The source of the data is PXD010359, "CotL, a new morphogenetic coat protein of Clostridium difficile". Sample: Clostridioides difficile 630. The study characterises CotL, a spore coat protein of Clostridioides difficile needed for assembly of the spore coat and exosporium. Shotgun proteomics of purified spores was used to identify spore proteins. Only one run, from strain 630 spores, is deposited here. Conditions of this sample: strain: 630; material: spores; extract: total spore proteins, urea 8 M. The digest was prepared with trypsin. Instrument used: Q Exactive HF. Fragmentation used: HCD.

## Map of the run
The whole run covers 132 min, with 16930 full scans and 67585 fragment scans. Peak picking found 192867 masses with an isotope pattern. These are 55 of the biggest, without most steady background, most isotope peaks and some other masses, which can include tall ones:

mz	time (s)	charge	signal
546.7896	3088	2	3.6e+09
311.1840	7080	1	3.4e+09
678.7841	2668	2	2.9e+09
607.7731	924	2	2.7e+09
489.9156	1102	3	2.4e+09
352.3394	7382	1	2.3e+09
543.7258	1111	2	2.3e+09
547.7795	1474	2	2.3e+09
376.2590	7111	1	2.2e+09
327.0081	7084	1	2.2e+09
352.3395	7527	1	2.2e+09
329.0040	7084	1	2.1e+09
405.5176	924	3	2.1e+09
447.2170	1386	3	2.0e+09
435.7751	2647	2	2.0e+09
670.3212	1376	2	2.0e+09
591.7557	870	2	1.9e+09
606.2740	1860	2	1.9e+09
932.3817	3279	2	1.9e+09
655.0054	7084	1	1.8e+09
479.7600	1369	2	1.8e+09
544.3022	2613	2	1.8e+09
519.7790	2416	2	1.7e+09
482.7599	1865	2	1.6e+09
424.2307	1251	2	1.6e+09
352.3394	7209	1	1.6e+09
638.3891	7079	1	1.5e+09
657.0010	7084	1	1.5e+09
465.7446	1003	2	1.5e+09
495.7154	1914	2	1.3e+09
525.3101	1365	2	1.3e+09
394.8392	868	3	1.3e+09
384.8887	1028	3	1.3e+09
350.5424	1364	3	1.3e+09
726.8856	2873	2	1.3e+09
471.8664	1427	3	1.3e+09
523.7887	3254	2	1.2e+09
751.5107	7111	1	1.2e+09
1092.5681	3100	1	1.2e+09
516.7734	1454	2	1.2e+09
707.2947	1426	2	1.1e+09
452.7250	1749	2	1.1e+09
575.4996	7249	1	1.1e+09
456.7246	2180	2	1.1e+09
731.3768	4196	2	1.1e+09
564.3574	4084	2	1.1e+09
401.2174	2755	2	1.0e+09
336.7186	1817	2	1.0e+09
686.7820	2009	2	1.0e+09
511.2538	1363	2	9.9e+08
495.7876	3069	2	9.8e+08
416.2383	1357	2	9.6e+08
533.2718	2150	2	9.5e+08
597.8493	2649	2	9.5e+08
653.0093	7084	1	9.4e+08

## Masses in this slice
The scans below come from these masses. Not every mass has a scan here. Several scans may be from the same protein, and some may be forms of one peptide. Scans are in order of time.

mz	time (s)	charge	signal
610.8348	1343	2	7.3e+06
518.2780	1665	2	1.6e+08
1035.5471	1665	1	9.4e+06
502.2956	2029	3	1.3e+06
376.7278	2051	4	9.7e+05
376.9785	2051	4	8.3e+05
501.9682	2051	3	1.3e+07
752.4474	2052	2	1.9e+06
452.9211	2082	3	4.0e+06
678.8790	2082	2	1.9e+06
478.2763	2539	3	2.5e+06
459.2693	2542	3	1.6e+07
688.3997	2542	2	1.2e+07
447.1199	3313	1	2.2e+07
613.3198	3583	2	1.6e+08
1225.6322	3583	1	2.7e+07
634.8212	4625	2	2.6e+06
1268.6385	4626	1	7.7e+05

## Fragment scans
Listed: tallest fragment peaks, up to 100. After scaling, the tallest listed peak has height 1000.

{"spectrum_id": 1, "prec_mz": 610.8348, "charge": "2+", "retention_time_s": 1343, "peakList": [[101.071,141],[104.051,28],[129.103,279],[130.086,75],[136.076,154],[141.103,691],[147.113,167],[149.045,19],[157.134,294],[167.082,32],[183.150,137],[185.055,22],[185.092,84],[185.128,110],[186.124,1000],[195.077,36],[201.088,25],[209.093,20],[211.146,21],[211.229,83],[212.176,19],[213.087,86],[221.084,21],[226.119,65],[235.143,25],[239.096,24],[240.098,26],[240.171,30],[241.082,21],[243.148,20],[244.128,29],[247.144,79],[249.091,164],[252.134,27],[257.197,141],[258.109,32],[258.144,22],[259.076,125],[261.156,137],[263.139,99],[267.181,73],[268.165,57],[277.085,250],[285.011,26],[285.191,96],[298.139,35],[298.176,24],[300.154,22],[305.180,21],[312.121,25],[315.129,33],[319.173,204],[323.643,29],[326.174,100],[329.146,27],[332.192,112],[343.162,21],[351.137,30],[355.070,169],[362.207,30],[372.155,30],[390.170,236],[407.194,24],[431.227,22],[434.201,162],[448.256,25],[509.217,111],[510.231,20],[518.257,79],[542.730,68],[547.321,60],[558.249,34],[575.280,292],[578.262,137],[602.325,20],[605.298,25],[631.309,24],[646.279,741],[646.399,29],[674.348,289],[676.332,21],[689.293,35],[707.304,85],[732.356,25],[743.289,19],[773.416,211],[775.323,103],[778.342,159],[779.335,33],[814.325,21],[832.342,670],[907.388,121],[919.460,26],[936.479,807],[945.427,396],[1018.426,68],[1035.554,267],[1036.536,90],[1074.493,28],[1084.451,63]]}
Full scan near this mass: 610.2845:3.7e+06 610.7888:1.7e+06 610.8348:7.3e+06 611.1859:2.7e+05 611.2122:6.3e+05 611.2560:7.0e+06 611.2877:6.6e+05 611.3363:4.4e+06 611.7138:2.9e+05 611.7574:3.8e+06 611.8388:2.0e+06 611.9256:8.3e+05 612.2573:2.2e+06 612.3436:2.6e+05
Annotated peaks: [(147.113, "y1 +K"), (261.156, "y2 +N"), (332.192, "y3 +A"), (518.257, "y5 +GE"), (575.280, "y6 +G"), (674.348, "y7 +V"), (773.416, "y8 +V"), (936.479, "y9 +Y"), (1035.554, "y10 +V"), (285.191, "b2 +K[Carbamidomethyl]V"), (448.256, "b3 +Y"), (547.321, "b4 +V"), (646.399, "b5 +V"), (129.103, "y1-H2O"), (130.086, "y1-NH3"), (244.128, "y2-NH3"), (558.249, "y6-NH3"), (919.460, "y9-NH3"), (267.181, "b2-H2O"), (268.165, "b2-NH3"), (431.227, "b3-NH3"), (257.197, "a2"), (602.325, "parent-NH3 2+"), (240.098, "internal GEA-H2O"), (258.109, "internal GEA"), (315.129, "internal EAN"), (343.162, "internal VGGE"), (362.207, "internal VYV"), (372.155, "internal GEAN"), (136.076, "Y immonium")]
Peptide call: K[Carbamidomethyl]VYVVGGEANK (confidence 0.55); else [Carbamidomethyl]-KVYVVGGEANK (confidence 0.35)

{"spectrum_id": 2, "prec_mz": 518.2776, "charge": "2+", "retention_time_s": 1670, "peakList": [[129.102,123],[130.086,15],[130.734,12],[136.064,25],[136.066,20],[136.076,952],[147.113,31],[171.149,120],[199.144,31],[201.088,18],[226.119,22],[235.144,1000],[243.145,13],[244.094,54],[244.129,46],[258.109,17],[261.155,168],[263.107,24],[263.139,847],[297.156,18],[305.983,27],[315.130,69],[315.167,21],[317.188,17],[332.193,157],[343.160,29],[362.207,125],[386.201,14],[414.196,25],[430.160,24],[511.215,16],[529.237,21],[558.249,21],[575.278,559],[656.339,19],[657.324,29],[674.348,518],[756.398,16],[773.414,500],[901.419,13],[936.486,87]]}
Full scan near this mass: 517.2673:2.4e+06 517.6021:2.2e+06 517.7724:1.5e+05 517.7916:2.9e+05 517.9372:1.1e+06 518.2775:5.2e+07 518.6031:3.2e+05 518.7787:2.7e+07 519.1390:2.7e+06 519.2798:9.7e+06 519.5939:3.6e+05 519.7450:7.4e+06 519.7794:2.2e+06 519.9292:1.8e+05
Annotated peaks: [(147.113, "y1 +K"), (261.155, "y2 +N"), (332.193, "y3 +A"), (575.278, "y6 +GGE"), (674.348, "y7 +V"), (773.414, "y8 +V"), (936.486, "y9 +Y"), (263.139, "b2 +VY"), (362.207, "b3 +V"), (129.102, "y1-H2O"), (130.086, "y1-NH3"), (243.145, "y2-H2O"), (244.129, "y2-NH3"), (315.167, "y3-NH3"), (558.249, "y6-NH3"), (656.339, "y7-H2O"), (657.324, "y7-NH3"), (235.144, "a2"), (171.149, "internal VV-CO"), (199.144, "internal VV"), (201.088, "internal EA"), (244.094, "internal GGE"), (258.109, "internal GEA"), (315.130, "internal EAN"), (343.160, "internal VGGE"), (136.076, "Y immonium")]
Peptide call: VYVVGGEANK (confidence 0.99)

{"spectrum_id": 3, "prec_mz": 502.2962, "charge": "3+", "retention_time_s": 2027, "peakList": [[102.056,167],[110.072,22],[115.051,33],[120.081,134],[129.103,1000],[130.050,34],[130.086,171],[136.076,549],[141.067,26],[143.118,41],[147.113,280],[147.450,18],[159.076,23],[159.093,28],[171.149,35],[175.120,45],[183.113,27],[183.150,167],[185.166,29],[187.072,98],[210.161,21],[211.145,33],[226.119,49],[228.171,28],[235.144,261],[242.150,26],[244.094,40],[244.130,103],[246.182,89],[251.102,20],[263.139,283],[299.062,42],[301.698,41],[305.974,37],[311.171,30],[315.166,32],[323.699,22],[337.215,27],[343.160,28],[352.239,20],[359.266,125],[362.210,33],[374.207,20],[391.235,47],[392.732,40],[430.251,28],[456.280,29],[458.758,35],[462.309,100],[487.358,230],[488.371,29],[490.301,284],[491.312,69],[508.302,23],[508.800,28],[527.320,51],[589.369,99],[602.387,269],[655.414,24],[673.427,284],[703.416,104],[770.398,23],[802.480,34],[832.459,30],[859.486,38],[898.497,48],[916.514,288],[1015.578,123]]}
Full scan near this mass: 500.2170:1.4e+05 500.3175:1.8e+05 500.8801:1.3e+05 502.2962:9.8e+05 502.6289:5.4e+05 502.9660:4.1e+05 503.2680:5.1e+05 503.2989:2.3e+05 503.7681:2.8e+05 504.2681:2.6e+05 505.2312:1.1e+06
Annotated peaks: [(147.113, "y1 +K"), (246.182, "y2 +V"), (359.266, "y3 +L"), (487.358, "y4 +K"), (602.387, "y5 +N[Deamidated]"), (301.698, "y5 2+"), (673.427, "y6 +A"), (337.215, "y6 2+"), (802.480, "y7 +E"), (859.486, "y8 +G"), (430.251, "y8 2+"), (916.514, "y9 +G"), (458.758, "y9 2+"), (1015.578, "y10 +V"), (508.302, "y10 2+"), (228.171, "b2 +KV"), (391.235, "b3 +Y"), (490.301, "b4 +V"), (589.369, "b5 +V"), (323.699, "b6 2+ +G"), (703.416, "b7 +G"), (832.459, "b8 +E"), (129.103, "y1-H2O"), (130.086, "y1-NH3"), (392.732, "y7-H2O 2+"), (898.497, "y9-H2O"), (210.161, "b2-H2O"), (211.145, "b2-NH3"), (374.207, "b3-NH3"), (462.309, "a4"), (115.051, "internal GG"), (159.076, "internal GE-CO"), (187.072, "internal GE"), (235.144, "internal VY-CO"), (244.094, "internal GGE"), (244.130, "internal N[Deamidated]K"), (263.139, "internal VY"), (315.166, "internal AN[Deamidated]K"), (343.160, "internal VGGE"), (362.210, "internal VYV"), (456.280, "internal N[Deamidated]KLV"), (102.056, "E immonium"), (136.076, "Y immonium"), (508.800, "y10 2+ M+1")]
Peptide call: KVYVVGGEAN[Deamidated]KLVK (confidence 0.99)

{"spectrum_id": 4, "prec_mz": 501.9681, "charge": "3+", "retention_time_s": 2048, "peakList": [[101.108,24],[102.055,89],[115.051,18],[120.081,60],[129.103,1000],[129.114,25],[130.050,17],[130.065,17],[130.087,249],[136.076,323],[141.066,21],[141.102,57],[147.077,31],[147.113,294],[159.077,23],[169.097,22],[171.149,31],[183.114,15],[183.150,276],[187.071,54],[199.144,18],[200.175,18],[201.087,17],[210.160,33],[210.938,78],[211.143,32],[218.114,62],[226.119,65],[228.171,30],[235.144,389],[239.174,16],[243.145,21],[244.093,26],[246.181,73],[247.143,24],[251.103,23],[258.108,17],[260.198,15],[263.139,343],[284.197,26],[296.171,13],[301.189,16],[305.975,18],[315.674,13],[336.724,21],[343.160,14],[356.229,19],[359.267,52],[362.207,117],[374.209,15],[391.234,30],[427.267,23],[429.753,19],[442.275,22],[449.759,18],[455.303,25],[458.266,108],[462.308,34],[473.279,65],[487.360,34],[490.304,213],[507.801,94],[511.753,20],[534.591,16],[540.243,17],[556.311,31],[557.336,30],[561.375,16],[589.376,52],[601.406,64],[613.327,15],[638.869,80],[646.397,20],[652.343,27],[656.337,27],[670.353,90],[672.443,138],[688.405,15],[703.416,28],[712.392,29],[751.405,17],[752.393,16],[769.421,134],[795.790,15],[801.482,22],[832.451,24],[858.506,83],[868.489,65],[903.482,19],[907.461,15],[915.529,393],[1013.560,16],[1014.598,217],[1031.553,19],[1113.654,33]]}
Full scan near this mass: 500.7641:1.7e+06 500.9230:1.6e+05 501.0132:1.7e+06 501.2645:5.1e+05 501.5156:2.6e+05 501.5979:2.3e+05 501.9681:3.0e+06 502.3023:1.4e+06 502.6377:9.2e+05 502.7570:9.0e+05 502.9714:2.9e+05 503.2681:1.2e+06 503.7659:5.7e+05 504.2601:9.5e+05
Against scan 3, the neutral mass is about 0.98 Da lighter. Recurring here: scan 3's b4, b5, b7, b8, y1, y2, y3 and y4. Moved by the same mass, divided by the ion's charge: that scan's y5 to 601.406, y6 to 672.443, y6 2+ to 336.724, y7 to 801.482, y8 to 858.506.
Annotated peaks: [(147.113, "y1 +K"), (246.181, "y2 +V"), (359.267, "y3 +L"), (487.360, "y4 +K"), (601.406, "y5 +N"), (672.443, "y6 +A"), (336.724, "y6 2+"), (801.482, "y7 +E"), (858.506, "y8 +G"), (429.753, "y8 2+"), (915.529, "y9 +G"), (458.266, "y9 2+"), (1014.598, "y10 +V"), (507.801, "y10 2+"), (1113.654, "y11 +V"), (557.336, "y11 2+"), (638.869, "y12 2+ +Y"), (688.405, "y13 2+ +V"), (228.171, "b2 +KV"), (391.234, "b3 +Y"), (490.304, "b4 +V"), (589.376, "b5 +V"), (646.397, "b6 +G"), (703.416, "b7 +G"), (832.451, "b8 +E"), (129.103, "y1-H2O"), (130.087, "y1-NH3"), (449.759, "y9-NH3 2+"), (210.160, "b2-H2O"), (211.143, "b2-NH3"), (374.209, "b3-NH3"), (473.279, "b4-NH3"), (101.108, "a1"), (200.175, "a2"), (462.308, "a4"), (561.375, "a5"), (115.051, "internal GG"), (159.077, "internal GE-CO"), (171.149, "internal VV-CO"), (187.071, "internal GE"), (199.144, "internal VV"), (201.087, "internal EA"), (235.144, "internal VY-CO"), (243.145, "internal NK"), (244.093, "internal GGE"), (258.108, "internal GEA"), (263.139, "internal VY"), (343.160, "internal VGGE"), (356.229, "internal NKL"), (362.207, "internal VYV"), (427.267, "internal ANKL"), (102.055, "E immonium"), (136.076, "Y immonium")]
Peptide call: KVYVVGGEANKLVK (confidence 0.99)

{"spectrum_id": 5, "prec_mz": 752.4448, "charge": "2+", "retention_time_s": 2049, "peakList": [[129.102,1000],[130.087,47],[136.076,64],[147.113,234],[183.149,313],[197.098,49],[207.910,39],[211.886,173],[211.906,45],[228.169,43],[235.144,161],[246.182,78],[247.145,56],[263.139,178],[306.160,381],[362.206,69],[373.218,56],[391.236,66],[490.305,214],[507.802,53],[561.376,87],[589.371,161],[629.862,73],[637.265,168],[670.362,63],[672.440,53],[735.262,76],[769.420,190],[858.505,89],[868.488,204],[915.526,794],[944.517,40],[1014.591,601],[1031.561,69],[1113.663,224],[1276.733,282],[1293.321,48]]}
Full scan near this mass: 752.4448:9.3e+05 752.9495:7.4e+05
The same neutral mass as scan 4, in a different charge state and at about the same time. Recurring here: scan 4's y1, y2, y6, y8, y9, y10, y10 2+ and y11.
Annotated peaks: [(147.113, "y1 +K"), (246.182, "y2 +V"), (672.440, "y6"), (858.505, "y8 +GE"), (915.526, "y9 +G"), (1014.591, "y10 +V"), (507.802, "y10 2+"), (1113.663, "y11 +V"), (1276.733, "y12 +Y"), (228.169, "b2 +KV"), (391.236, "b3 +Y"), (490.305, "b4 +V"), (589.371, "b5 +V"), (629.862, "b12 2+"), (129.102, "y1-H2O"), (130.087, "y1-NH3"), (561.376, "a5"), (235.144, "internal VY-CO"), (263.139, "internal VY"), (362.206, "internal VYV"), (136.076, "Y immonium")]
Peptide call: KVYVVGGEANKLVK (confidence 0.99)

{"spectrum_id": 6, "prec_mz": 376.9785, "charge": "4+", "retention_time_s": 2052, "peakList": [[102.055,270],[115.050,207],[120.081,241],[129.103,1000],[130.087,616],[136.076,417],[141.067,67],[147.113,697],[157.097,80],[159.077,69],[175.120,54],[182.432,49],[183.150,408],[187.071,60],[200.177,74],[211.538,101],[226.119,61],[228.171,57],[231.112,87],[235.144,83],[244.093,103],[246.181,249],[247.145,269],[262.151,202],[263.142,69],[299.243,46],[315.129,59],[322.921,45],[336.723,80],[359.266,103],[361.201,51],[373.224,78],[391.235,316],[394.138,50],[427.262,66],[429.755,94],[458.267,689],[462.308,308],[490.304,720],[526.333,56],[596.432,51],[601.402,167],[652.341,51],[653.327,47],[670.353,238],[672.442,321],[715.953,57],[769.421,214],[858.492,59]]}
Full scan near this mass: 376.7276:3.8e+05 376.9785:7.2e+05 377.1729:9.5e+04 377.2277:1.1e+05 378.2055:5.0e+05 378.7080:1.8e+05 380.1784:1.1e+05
Annotated peaks: [(147.113, "y1 +K"), (246.181, "y2 +V"), (359.266, "y3 +L"), (601.402, "y5 +NK"), (672.442, "y6 +A"), (336.723, "y6 2+"), (429.755, "y8 2+ +GE"), (458.267, "y9 2+ +G"), (228.171, "b2 +KV"), (391.235, "b3 +Y"), (490.304, "b4 +V"), (129.103, "y1-H2O"), (130.087, "y1-NH3"), (373.224, "b3-H2O"), (200.177, "a2"), (462.308, "a4"), (115.050, "internal GG"), (157.097, "internal VG"), (159.077, "internal GE-CO"), (187.071, "internal GE"), (235.144, "internal VY-CO"), (244.093, "internal GGE"), (263.142, "internal VY"), (315.129, "internal EAN"), (102.055, "E immonium"), (136.076, "Y immonium")]
Peptide call: KVYVVGGEANKLVK at M+1 (confidence 0.99)

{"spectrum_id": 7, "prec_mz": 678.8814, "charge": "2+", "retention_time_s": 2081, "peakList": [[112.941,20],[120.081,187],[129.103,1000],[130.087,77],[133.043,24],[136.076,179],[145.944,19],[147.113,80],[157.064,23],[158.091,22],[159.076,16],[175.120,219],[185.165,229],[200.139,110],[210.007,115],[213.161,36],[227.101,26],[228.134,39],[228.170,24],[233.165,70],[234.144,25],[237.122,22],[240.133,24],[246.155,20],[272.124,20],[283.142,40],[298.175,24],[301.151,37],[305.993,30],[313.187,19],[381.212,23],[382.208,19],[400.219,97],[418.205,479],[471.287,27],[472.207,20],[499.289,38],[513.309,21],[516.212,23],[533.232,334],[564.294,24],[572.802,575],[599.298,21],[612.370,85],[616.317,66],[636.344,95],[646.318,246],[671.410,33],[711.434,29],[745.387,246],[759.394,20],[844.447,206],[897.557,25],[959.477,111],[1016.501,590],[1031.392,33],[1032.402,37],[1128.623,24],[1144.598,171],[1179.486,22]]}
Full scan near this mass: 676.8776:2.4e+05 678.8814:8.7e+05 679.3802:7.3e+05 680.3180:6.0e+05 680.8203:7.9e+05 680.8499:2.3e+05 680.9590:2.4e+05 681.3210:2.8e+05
Annotated peaks: [(175.120, "y1 +R"), (418.205, "y4 +GAD"), (533.232, "y5 +N[Deamidated]"), (646.318, "y6 +I"), (745.387, "y7 +V"), (844.447, "y8 +V"), (959.477, "y9 +D"), (1016.501, "y10 +G"), (1144.598, "y11 +K"), (572.802, "y11 2+"), (213.161, "b2 +LV"), (513.309, "b5 +KGD"), (612.370, "b6 +V"), (711.434, "b7 +V"), (158.091, "y1-NH3"), (516.212, "y5-NH3"), (564.294, "y11-NH3 2+"), (298.175, "b6-NH3 2+"), (185.165, "a2"), (228.170, "internal VK"), (272.124, "internal GDV"), (301.151, "internal KGD"), (400.219, "internal VKGD")]
Peptide call: LVKGDVVIN[Deamidated]GADR (confidence 0.90)

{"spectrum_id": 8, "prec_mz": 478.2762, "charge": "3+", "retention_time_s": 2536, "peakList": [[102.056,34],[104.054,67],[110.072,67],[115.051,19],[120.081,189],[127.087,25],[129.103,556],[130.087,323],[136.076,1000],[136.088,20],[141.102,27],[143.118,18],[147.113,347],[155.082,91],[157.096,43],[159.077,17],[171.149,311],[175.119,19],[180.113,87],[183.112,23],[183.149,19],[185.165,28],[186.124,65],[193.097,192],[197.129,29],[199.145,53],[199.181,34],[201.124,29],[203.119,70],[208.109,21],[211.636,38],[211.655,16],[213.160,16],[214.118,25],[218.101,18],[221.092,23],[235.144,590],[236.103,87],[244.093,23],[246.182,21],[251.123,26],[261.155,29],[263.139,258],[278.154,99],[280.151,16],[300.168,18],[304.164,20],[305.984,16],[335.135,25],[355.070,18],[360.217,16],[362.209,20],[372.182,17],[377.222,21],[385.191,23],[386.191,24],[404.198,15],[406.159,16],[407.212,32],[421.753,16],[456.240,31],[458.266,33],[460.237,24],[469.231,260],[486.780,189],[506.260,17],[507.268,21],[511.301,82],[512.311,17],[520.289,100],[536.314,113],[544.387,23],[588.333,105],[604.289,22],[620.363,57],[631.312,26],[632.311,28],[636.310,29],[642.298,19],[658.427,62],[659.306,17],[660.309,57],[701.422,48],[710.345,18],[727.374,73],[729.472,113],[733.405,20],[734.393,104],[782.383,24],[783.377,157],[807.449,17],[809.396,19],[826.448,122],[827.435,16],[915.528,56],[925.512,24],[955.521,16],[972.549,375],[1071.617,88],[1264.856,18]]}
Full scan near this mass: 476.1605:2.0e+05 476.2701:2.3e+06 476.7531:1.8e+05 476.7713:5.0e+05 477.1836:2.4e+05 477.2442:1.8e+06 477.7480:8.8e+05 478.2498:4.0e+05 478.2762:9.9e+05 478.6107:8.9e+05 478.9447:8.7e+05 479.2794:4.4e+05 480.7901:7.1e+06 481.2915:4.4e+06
Relative to scan 2, the neutral mass is about 397.27 Da heavier. The peaks in common include scan 2's b2, b3 and y1. Shifted by that mass: scan 2's y2 to 658.427 (y5 here), y3 to 729.472 (y6 here), y6 to 972.549 (y9 here), y7 to 1071.617 (y10 here).
Annotated peaks: [(147.113, "y1 +K"), (246.182, "y2 +V"), (544.387, "y4 +K[Carbamidomethyl]L"), (658.427, "y5 +N"), (729.472, "y6 +A"), (915.528, "y8 +GE"), (458.266, "y8 2+"), (972.549, "y9 +G"), (486.780, "y9 2+"), (1071.617, "y10 +V"), (536.314, "y10 2+"), (263.139, "b2 +VY"), (362.209, "b3 +V"), (129.103, "y1-H2O"), (130.087, "y1-NH3"), (955.521, "y9-NH3"), (235.144, "a2"), (115.051, "internal GG"), (157.096, "internal VG"), (171.149, "internal VV-CO"), (185.165, "internal LV-CO"), (199.145, "internal VV"), (213.160, "internal LV"), (214.118, "internal VGG"), (244.093, "internal GGE"), (300.168, "internal NK[Carbamidomethyl]"), (102.056, "E immonium"), (136.076, "Y immonium")]
Peptide call: VYVVGGEANK[Carbamidomethyl]LVK (confidence 0.75); else something else (confidence 0.25)

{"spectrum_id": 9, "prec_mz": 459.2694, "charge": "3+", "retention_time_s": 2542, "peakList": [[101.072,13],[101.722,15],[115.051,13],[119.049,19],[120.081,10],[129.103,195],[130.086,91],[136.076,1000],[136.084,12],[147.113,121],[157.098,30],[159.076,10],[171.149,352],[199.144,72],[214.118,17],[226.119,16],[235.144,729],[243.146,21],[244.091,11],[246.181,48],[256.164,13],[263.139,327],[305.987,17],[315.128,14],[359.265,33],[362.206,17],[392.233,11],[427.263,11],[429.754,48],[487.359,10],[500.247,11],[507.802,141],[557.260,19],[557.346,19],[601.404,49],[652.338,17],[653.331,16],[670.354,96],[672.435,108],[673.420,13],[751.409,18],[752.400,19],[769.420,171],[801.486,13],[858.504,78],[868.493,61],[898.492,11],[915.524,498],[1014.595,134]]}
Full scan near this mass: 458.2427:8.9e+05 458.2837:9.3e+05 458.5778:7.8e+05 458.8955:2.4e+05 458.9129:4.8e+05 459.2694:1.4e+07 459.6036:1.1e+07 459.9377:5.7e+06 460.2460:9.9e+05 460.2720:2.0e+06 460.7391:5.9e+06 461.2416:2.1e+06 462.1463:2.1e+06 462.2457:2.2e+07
Compared with scan 5, this peptide measures about 128.09 Da lighter. The peaks in common include that scan's y1, y2, y6, y8, y9, y10 and y10 2+. Shifted by that mass: scan 5's b3 to 263.139 (b2 here), b4 to 362.206 (b3 here).
Annotated peaks: [(147.113, "y1 +K"), (246.181, "y2 +V"), (359.265, "y3 +L"), (487.359, "y4 +K"), (601.404, "y5 +N"), (672.435, "y6 +A"), (801.486, "y7 +E"), (858.504, "y8 +G"), (429.754, "y8 2+"), (915.524, "y9 +G"), (1014.595, "y10 +V"), (507.802, "y10 2+"), (263.139, "b2 +VY"), (362.206, "b3 +V"), (129.103, "y1-H2O"), (130.086, "y1-NH3"), (392.233, "y7-H2O 2+"), (898.492, "y9-NH3"), (235.144, "a2"), (115.051, "internal GG"), (157.098, "internal VG"), (171.149, "internal VV-CO"), (199.144, "internal VV"), (214.118, "internal VGG"), (243.146, "internal NK"), (244.091, "internal GGE"), (256.164, "internal VVG"), (315.128, "internal EAN"), (427.263, "internal ANKL"), (136.076, "Y immonium")]
Peptide call: VYVVGGEANKLVK (confidence 0.99)

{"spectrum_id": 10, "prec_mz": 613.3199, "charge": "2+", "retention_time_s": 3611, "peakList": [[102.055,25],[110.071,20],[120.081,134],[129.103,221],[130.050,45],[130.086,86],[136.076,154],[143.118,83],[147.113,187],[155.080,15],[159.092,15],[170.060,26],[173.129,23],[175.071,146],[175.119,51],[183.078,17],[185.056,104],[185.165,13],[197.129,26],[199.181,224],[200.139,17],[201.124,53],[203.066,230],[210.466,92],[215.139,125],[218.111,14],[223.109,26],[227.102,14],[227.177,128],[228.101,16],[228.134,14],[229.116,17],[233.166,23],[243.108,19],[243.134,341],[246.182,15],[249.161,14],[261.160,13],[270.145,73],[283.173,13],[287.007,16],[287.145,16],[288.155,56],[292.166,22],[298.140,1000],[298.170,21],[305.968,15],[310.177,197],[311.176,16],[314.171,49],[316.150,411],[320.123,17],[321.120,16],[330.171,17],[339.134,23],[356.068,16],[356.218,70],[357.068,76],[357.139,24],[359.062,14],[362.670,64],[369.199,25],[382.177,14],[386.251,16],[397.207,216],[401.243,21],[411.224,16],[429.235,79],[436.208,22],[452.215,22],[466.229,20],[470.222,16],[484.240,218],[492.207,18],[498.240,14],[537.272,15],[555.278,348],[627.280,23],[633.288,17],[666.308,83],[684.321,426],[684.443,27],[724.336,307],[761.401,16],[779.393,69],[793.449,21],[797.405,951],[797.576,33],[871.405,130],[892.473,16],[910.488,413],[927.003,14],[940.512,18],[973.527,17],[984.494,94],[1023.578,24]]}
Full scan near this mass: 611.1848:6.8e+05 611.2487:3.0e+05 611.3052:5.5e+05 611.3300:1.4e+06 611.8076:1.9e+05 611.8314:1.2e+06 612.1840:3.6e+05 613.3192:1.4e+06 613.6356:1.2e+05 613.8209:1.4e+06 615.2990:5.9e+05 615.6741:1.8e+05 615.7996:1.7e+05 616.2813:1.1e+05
Annotated peaks: [(147.113, "y1 +K"), (310.177, "y2 +Y"), (397.207, "y3 +S"), (484.240, "y4 +S"), (555.278, "y5 +A"), (684.321, "y6 +E"), (797.405, "y7 +I"), (910.488, "y8 +I"), (1023.578, "y9 +L"), (203.066, "b2 +DS"), (316.150, "b3 +L"), (429.235, "b4 +I"), (129.103, "y1-H2O"), (130.086, "y1-NH3"), (292.166, "y2-H2O"), (466.229, "y4-H2O"), (537.272, "y5-H2O"), (666.308, "y6-H2O"), (779.393, "y7-H2O"), (892.473, "y8-H2O"), (185.056, "b2-H2O"), (298.140, "b3-H2O"), (411.224, "b4-H2O"), (175.071, "a2"), (288.155, "a3"), (173.129, "internal SL-CO"), (199.181, "internal LI-CO"), (201.124, "internal SL"), (215.139, "internal IE-CO"), (227.177, "internal LI"), (243.134, "internal IE"), (314.171, "internal IEA"), (356.218, "internal IIE"), (102.055, "E immonium"), (136.076, "Y immonium")]
Peptide call: DSLIIEASSYK (confidence 0.99)

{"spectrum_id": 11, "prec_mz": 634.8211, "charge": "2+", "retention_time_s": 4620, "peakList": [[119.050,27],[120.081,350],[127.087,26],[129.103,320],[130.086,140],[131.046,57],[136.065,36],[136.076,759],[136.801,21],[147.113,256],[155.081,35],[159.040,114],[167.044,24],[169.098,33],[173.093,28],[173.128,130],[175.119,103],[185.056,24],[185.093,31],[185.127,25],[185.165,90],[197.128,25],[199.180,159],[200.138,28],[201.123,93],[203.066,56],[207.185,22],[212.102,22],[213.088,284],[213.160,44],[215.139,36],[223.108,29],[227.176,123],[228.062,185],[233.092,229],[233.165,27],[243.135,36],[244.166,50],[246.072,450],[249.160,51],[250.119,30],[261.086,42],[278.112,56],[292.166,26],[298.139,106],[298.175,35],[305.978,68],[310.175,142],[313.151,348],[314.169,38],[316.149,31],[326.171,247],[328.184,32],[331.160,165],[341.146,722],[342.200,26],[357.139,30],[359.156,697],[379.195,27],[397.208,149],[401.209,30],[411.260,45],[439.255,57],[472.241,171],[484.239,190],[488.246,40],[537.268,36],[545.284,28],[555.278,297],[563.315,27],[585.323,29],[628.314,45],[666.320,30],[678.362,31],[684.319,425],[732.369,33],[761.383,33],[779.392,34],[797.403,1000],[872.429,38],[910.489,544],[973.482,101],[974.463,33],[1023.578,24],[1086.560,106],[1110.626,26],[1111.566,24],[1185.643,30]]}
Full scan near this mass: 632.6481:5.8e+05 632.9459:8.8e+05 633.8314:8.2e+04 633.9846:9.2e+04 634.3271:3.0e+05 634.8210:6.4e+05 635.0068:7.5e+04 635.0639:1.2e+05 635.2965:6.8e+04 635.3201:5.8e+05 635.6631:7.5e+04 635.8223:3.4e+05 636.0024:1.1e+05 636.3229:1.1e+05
Against scan 10, this peptide measures about 43.00 Da heavier. Shared peaks include that scan's y2, y3, y4, y5, y6, y7, y8 and y9. Moved by the same mass: that scan's b2 to 246.072, b3 to 359.156, b4 to 472.241.
Annotated peaks: [(147.113, "y1 +K"), (310.175, "y2 +Y"), (397.208, "y3 +S"), (484.239, "y4 +S"), (555.278, "y5 +A"), (684.319, "y6 +E"), (797.403, "y7 +I"), (910.489, "y8 +I"), (1023.578, "y9 +L"), (159.040, "b1 +[Carbamyl]-D"), (246.072, "b2 +S"), (359.156, "b3 +L"), (472.241, "b4 +I"), (585.323, "b5 +I"), (872.429, "b8 +EAS"), (129.103, "y1-H2O"), (130.086, "y1-NH3"), (292.166, "y2-H2O"), (379.195, "y3-H2O"), (537.268, "y5-H2O"), (779.392, "y7-H2O"), (228.062, "b2-H2O"), (341.146, "b3-H2O"), (131.046, "a1"), (331.160, "a3"), (173.128, "internal SL-CO"), (199.180, "internal LI-CO"), (201.123, "internal SL"), (215.139, "internal IE-CO"), (227.176, "internal LI"), (243.135, "internal IE"), (314.169, "internal IEA"), (136.076, "Y immonium")]
Peptide call: [Carbamyl]-DSLIIEASSYK (confidence 0.90)

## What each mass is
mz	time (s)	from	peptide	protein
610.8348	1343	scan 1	K[Carbamidomethyl]VYVVGGEANK (site uncertain)	Phage-related cell wall hydrolase (Endolysin) (Q187L1)
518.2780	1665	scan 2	VYVVGGEANK	Phage-related cell wall hydrolase (Endolysin) (Q187L1)
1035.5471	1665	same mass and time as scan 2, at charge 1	VYVVGGEANK	Phage-related cell wall hydrolase (Endolysin) (Q187L1)
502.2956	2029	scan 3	KVYVVGGEAN[Deamidated]KLVK	Phage-related cell wall hydrolase (Endolysin) (Q187L1)
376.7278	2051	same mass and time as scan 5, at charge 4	KVYVVGGEANKLVK	Phage-related cell wall hydrolase (Endolysin) (Q187L1)
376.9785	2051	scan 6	KVYVVGGEANKLVK at M+1	Phage-related cell wall hydrolase (Endolysin) (Q187L1)
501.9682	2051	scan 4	KVYVVGGEANKLVK	Phage-related cell wall hydrolase (Endolysin) (Q187L1)
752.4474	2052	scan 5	KVYVVGGEANKLVK	Phage-related cell wall hydrolase (Endolysin) (Q187L1)
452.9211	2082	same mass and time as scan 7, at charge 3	LVKGDVVIN[Deamidated]GADR	Phage-related cell wall hydrolase (Endolysin) (Q187L1)
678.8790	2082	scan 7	LVKGDVVIN[Deamidated]GADR	Phage-related cell wall hydrolase (Endolysin) (Q187L1)
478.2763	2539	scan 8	VYVVGGEANK[Carbamidomethyl]LVK (uncertain)	Phage-related cell wall hydrolase (Endolysin) (Q187L1), if the peptide is right
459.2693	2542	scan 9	VYVVGGEANKLVK	Phage-related cell wall hydrolase (Endolysin) (Q187L1)
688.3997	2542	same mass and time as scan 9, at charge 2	VYVVGGEANKLVK	Phage-related cell wall hydrolase (Endolysin) (Q187L1)
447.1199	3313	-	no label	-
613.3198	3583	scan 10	DSLIIEASSYK	Phage-related cell wall hydrolase (Endolysin) (Q187L1)
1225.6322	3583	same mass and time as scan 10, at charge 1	DSLIIEASSYK	Phage-related cell wall hydrolase (Endolysin) (Q187L1)
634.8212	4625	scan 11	[Carbamyl]-DSLIIEASSYK	Phage-related cell wall hydrolase (Endolysin) (Q187L1)
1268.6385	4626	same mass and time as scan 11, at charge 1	[Carbamyl]-DSLIIEASSYK	Phage-related cell wall hydrolase (Endolysin) (Q187L1)

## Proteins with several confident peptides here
- Scans 1, 2, 3, 4, 5, 6, 7, 9, 10 and 11: 6 peptides of Phage-related cell wall hydrolase (Endolysin) (CD630_18980, Q187L1). These scans cover residues 209-219 and 225-248 of its 262 residues. Scan 8 may belong here too.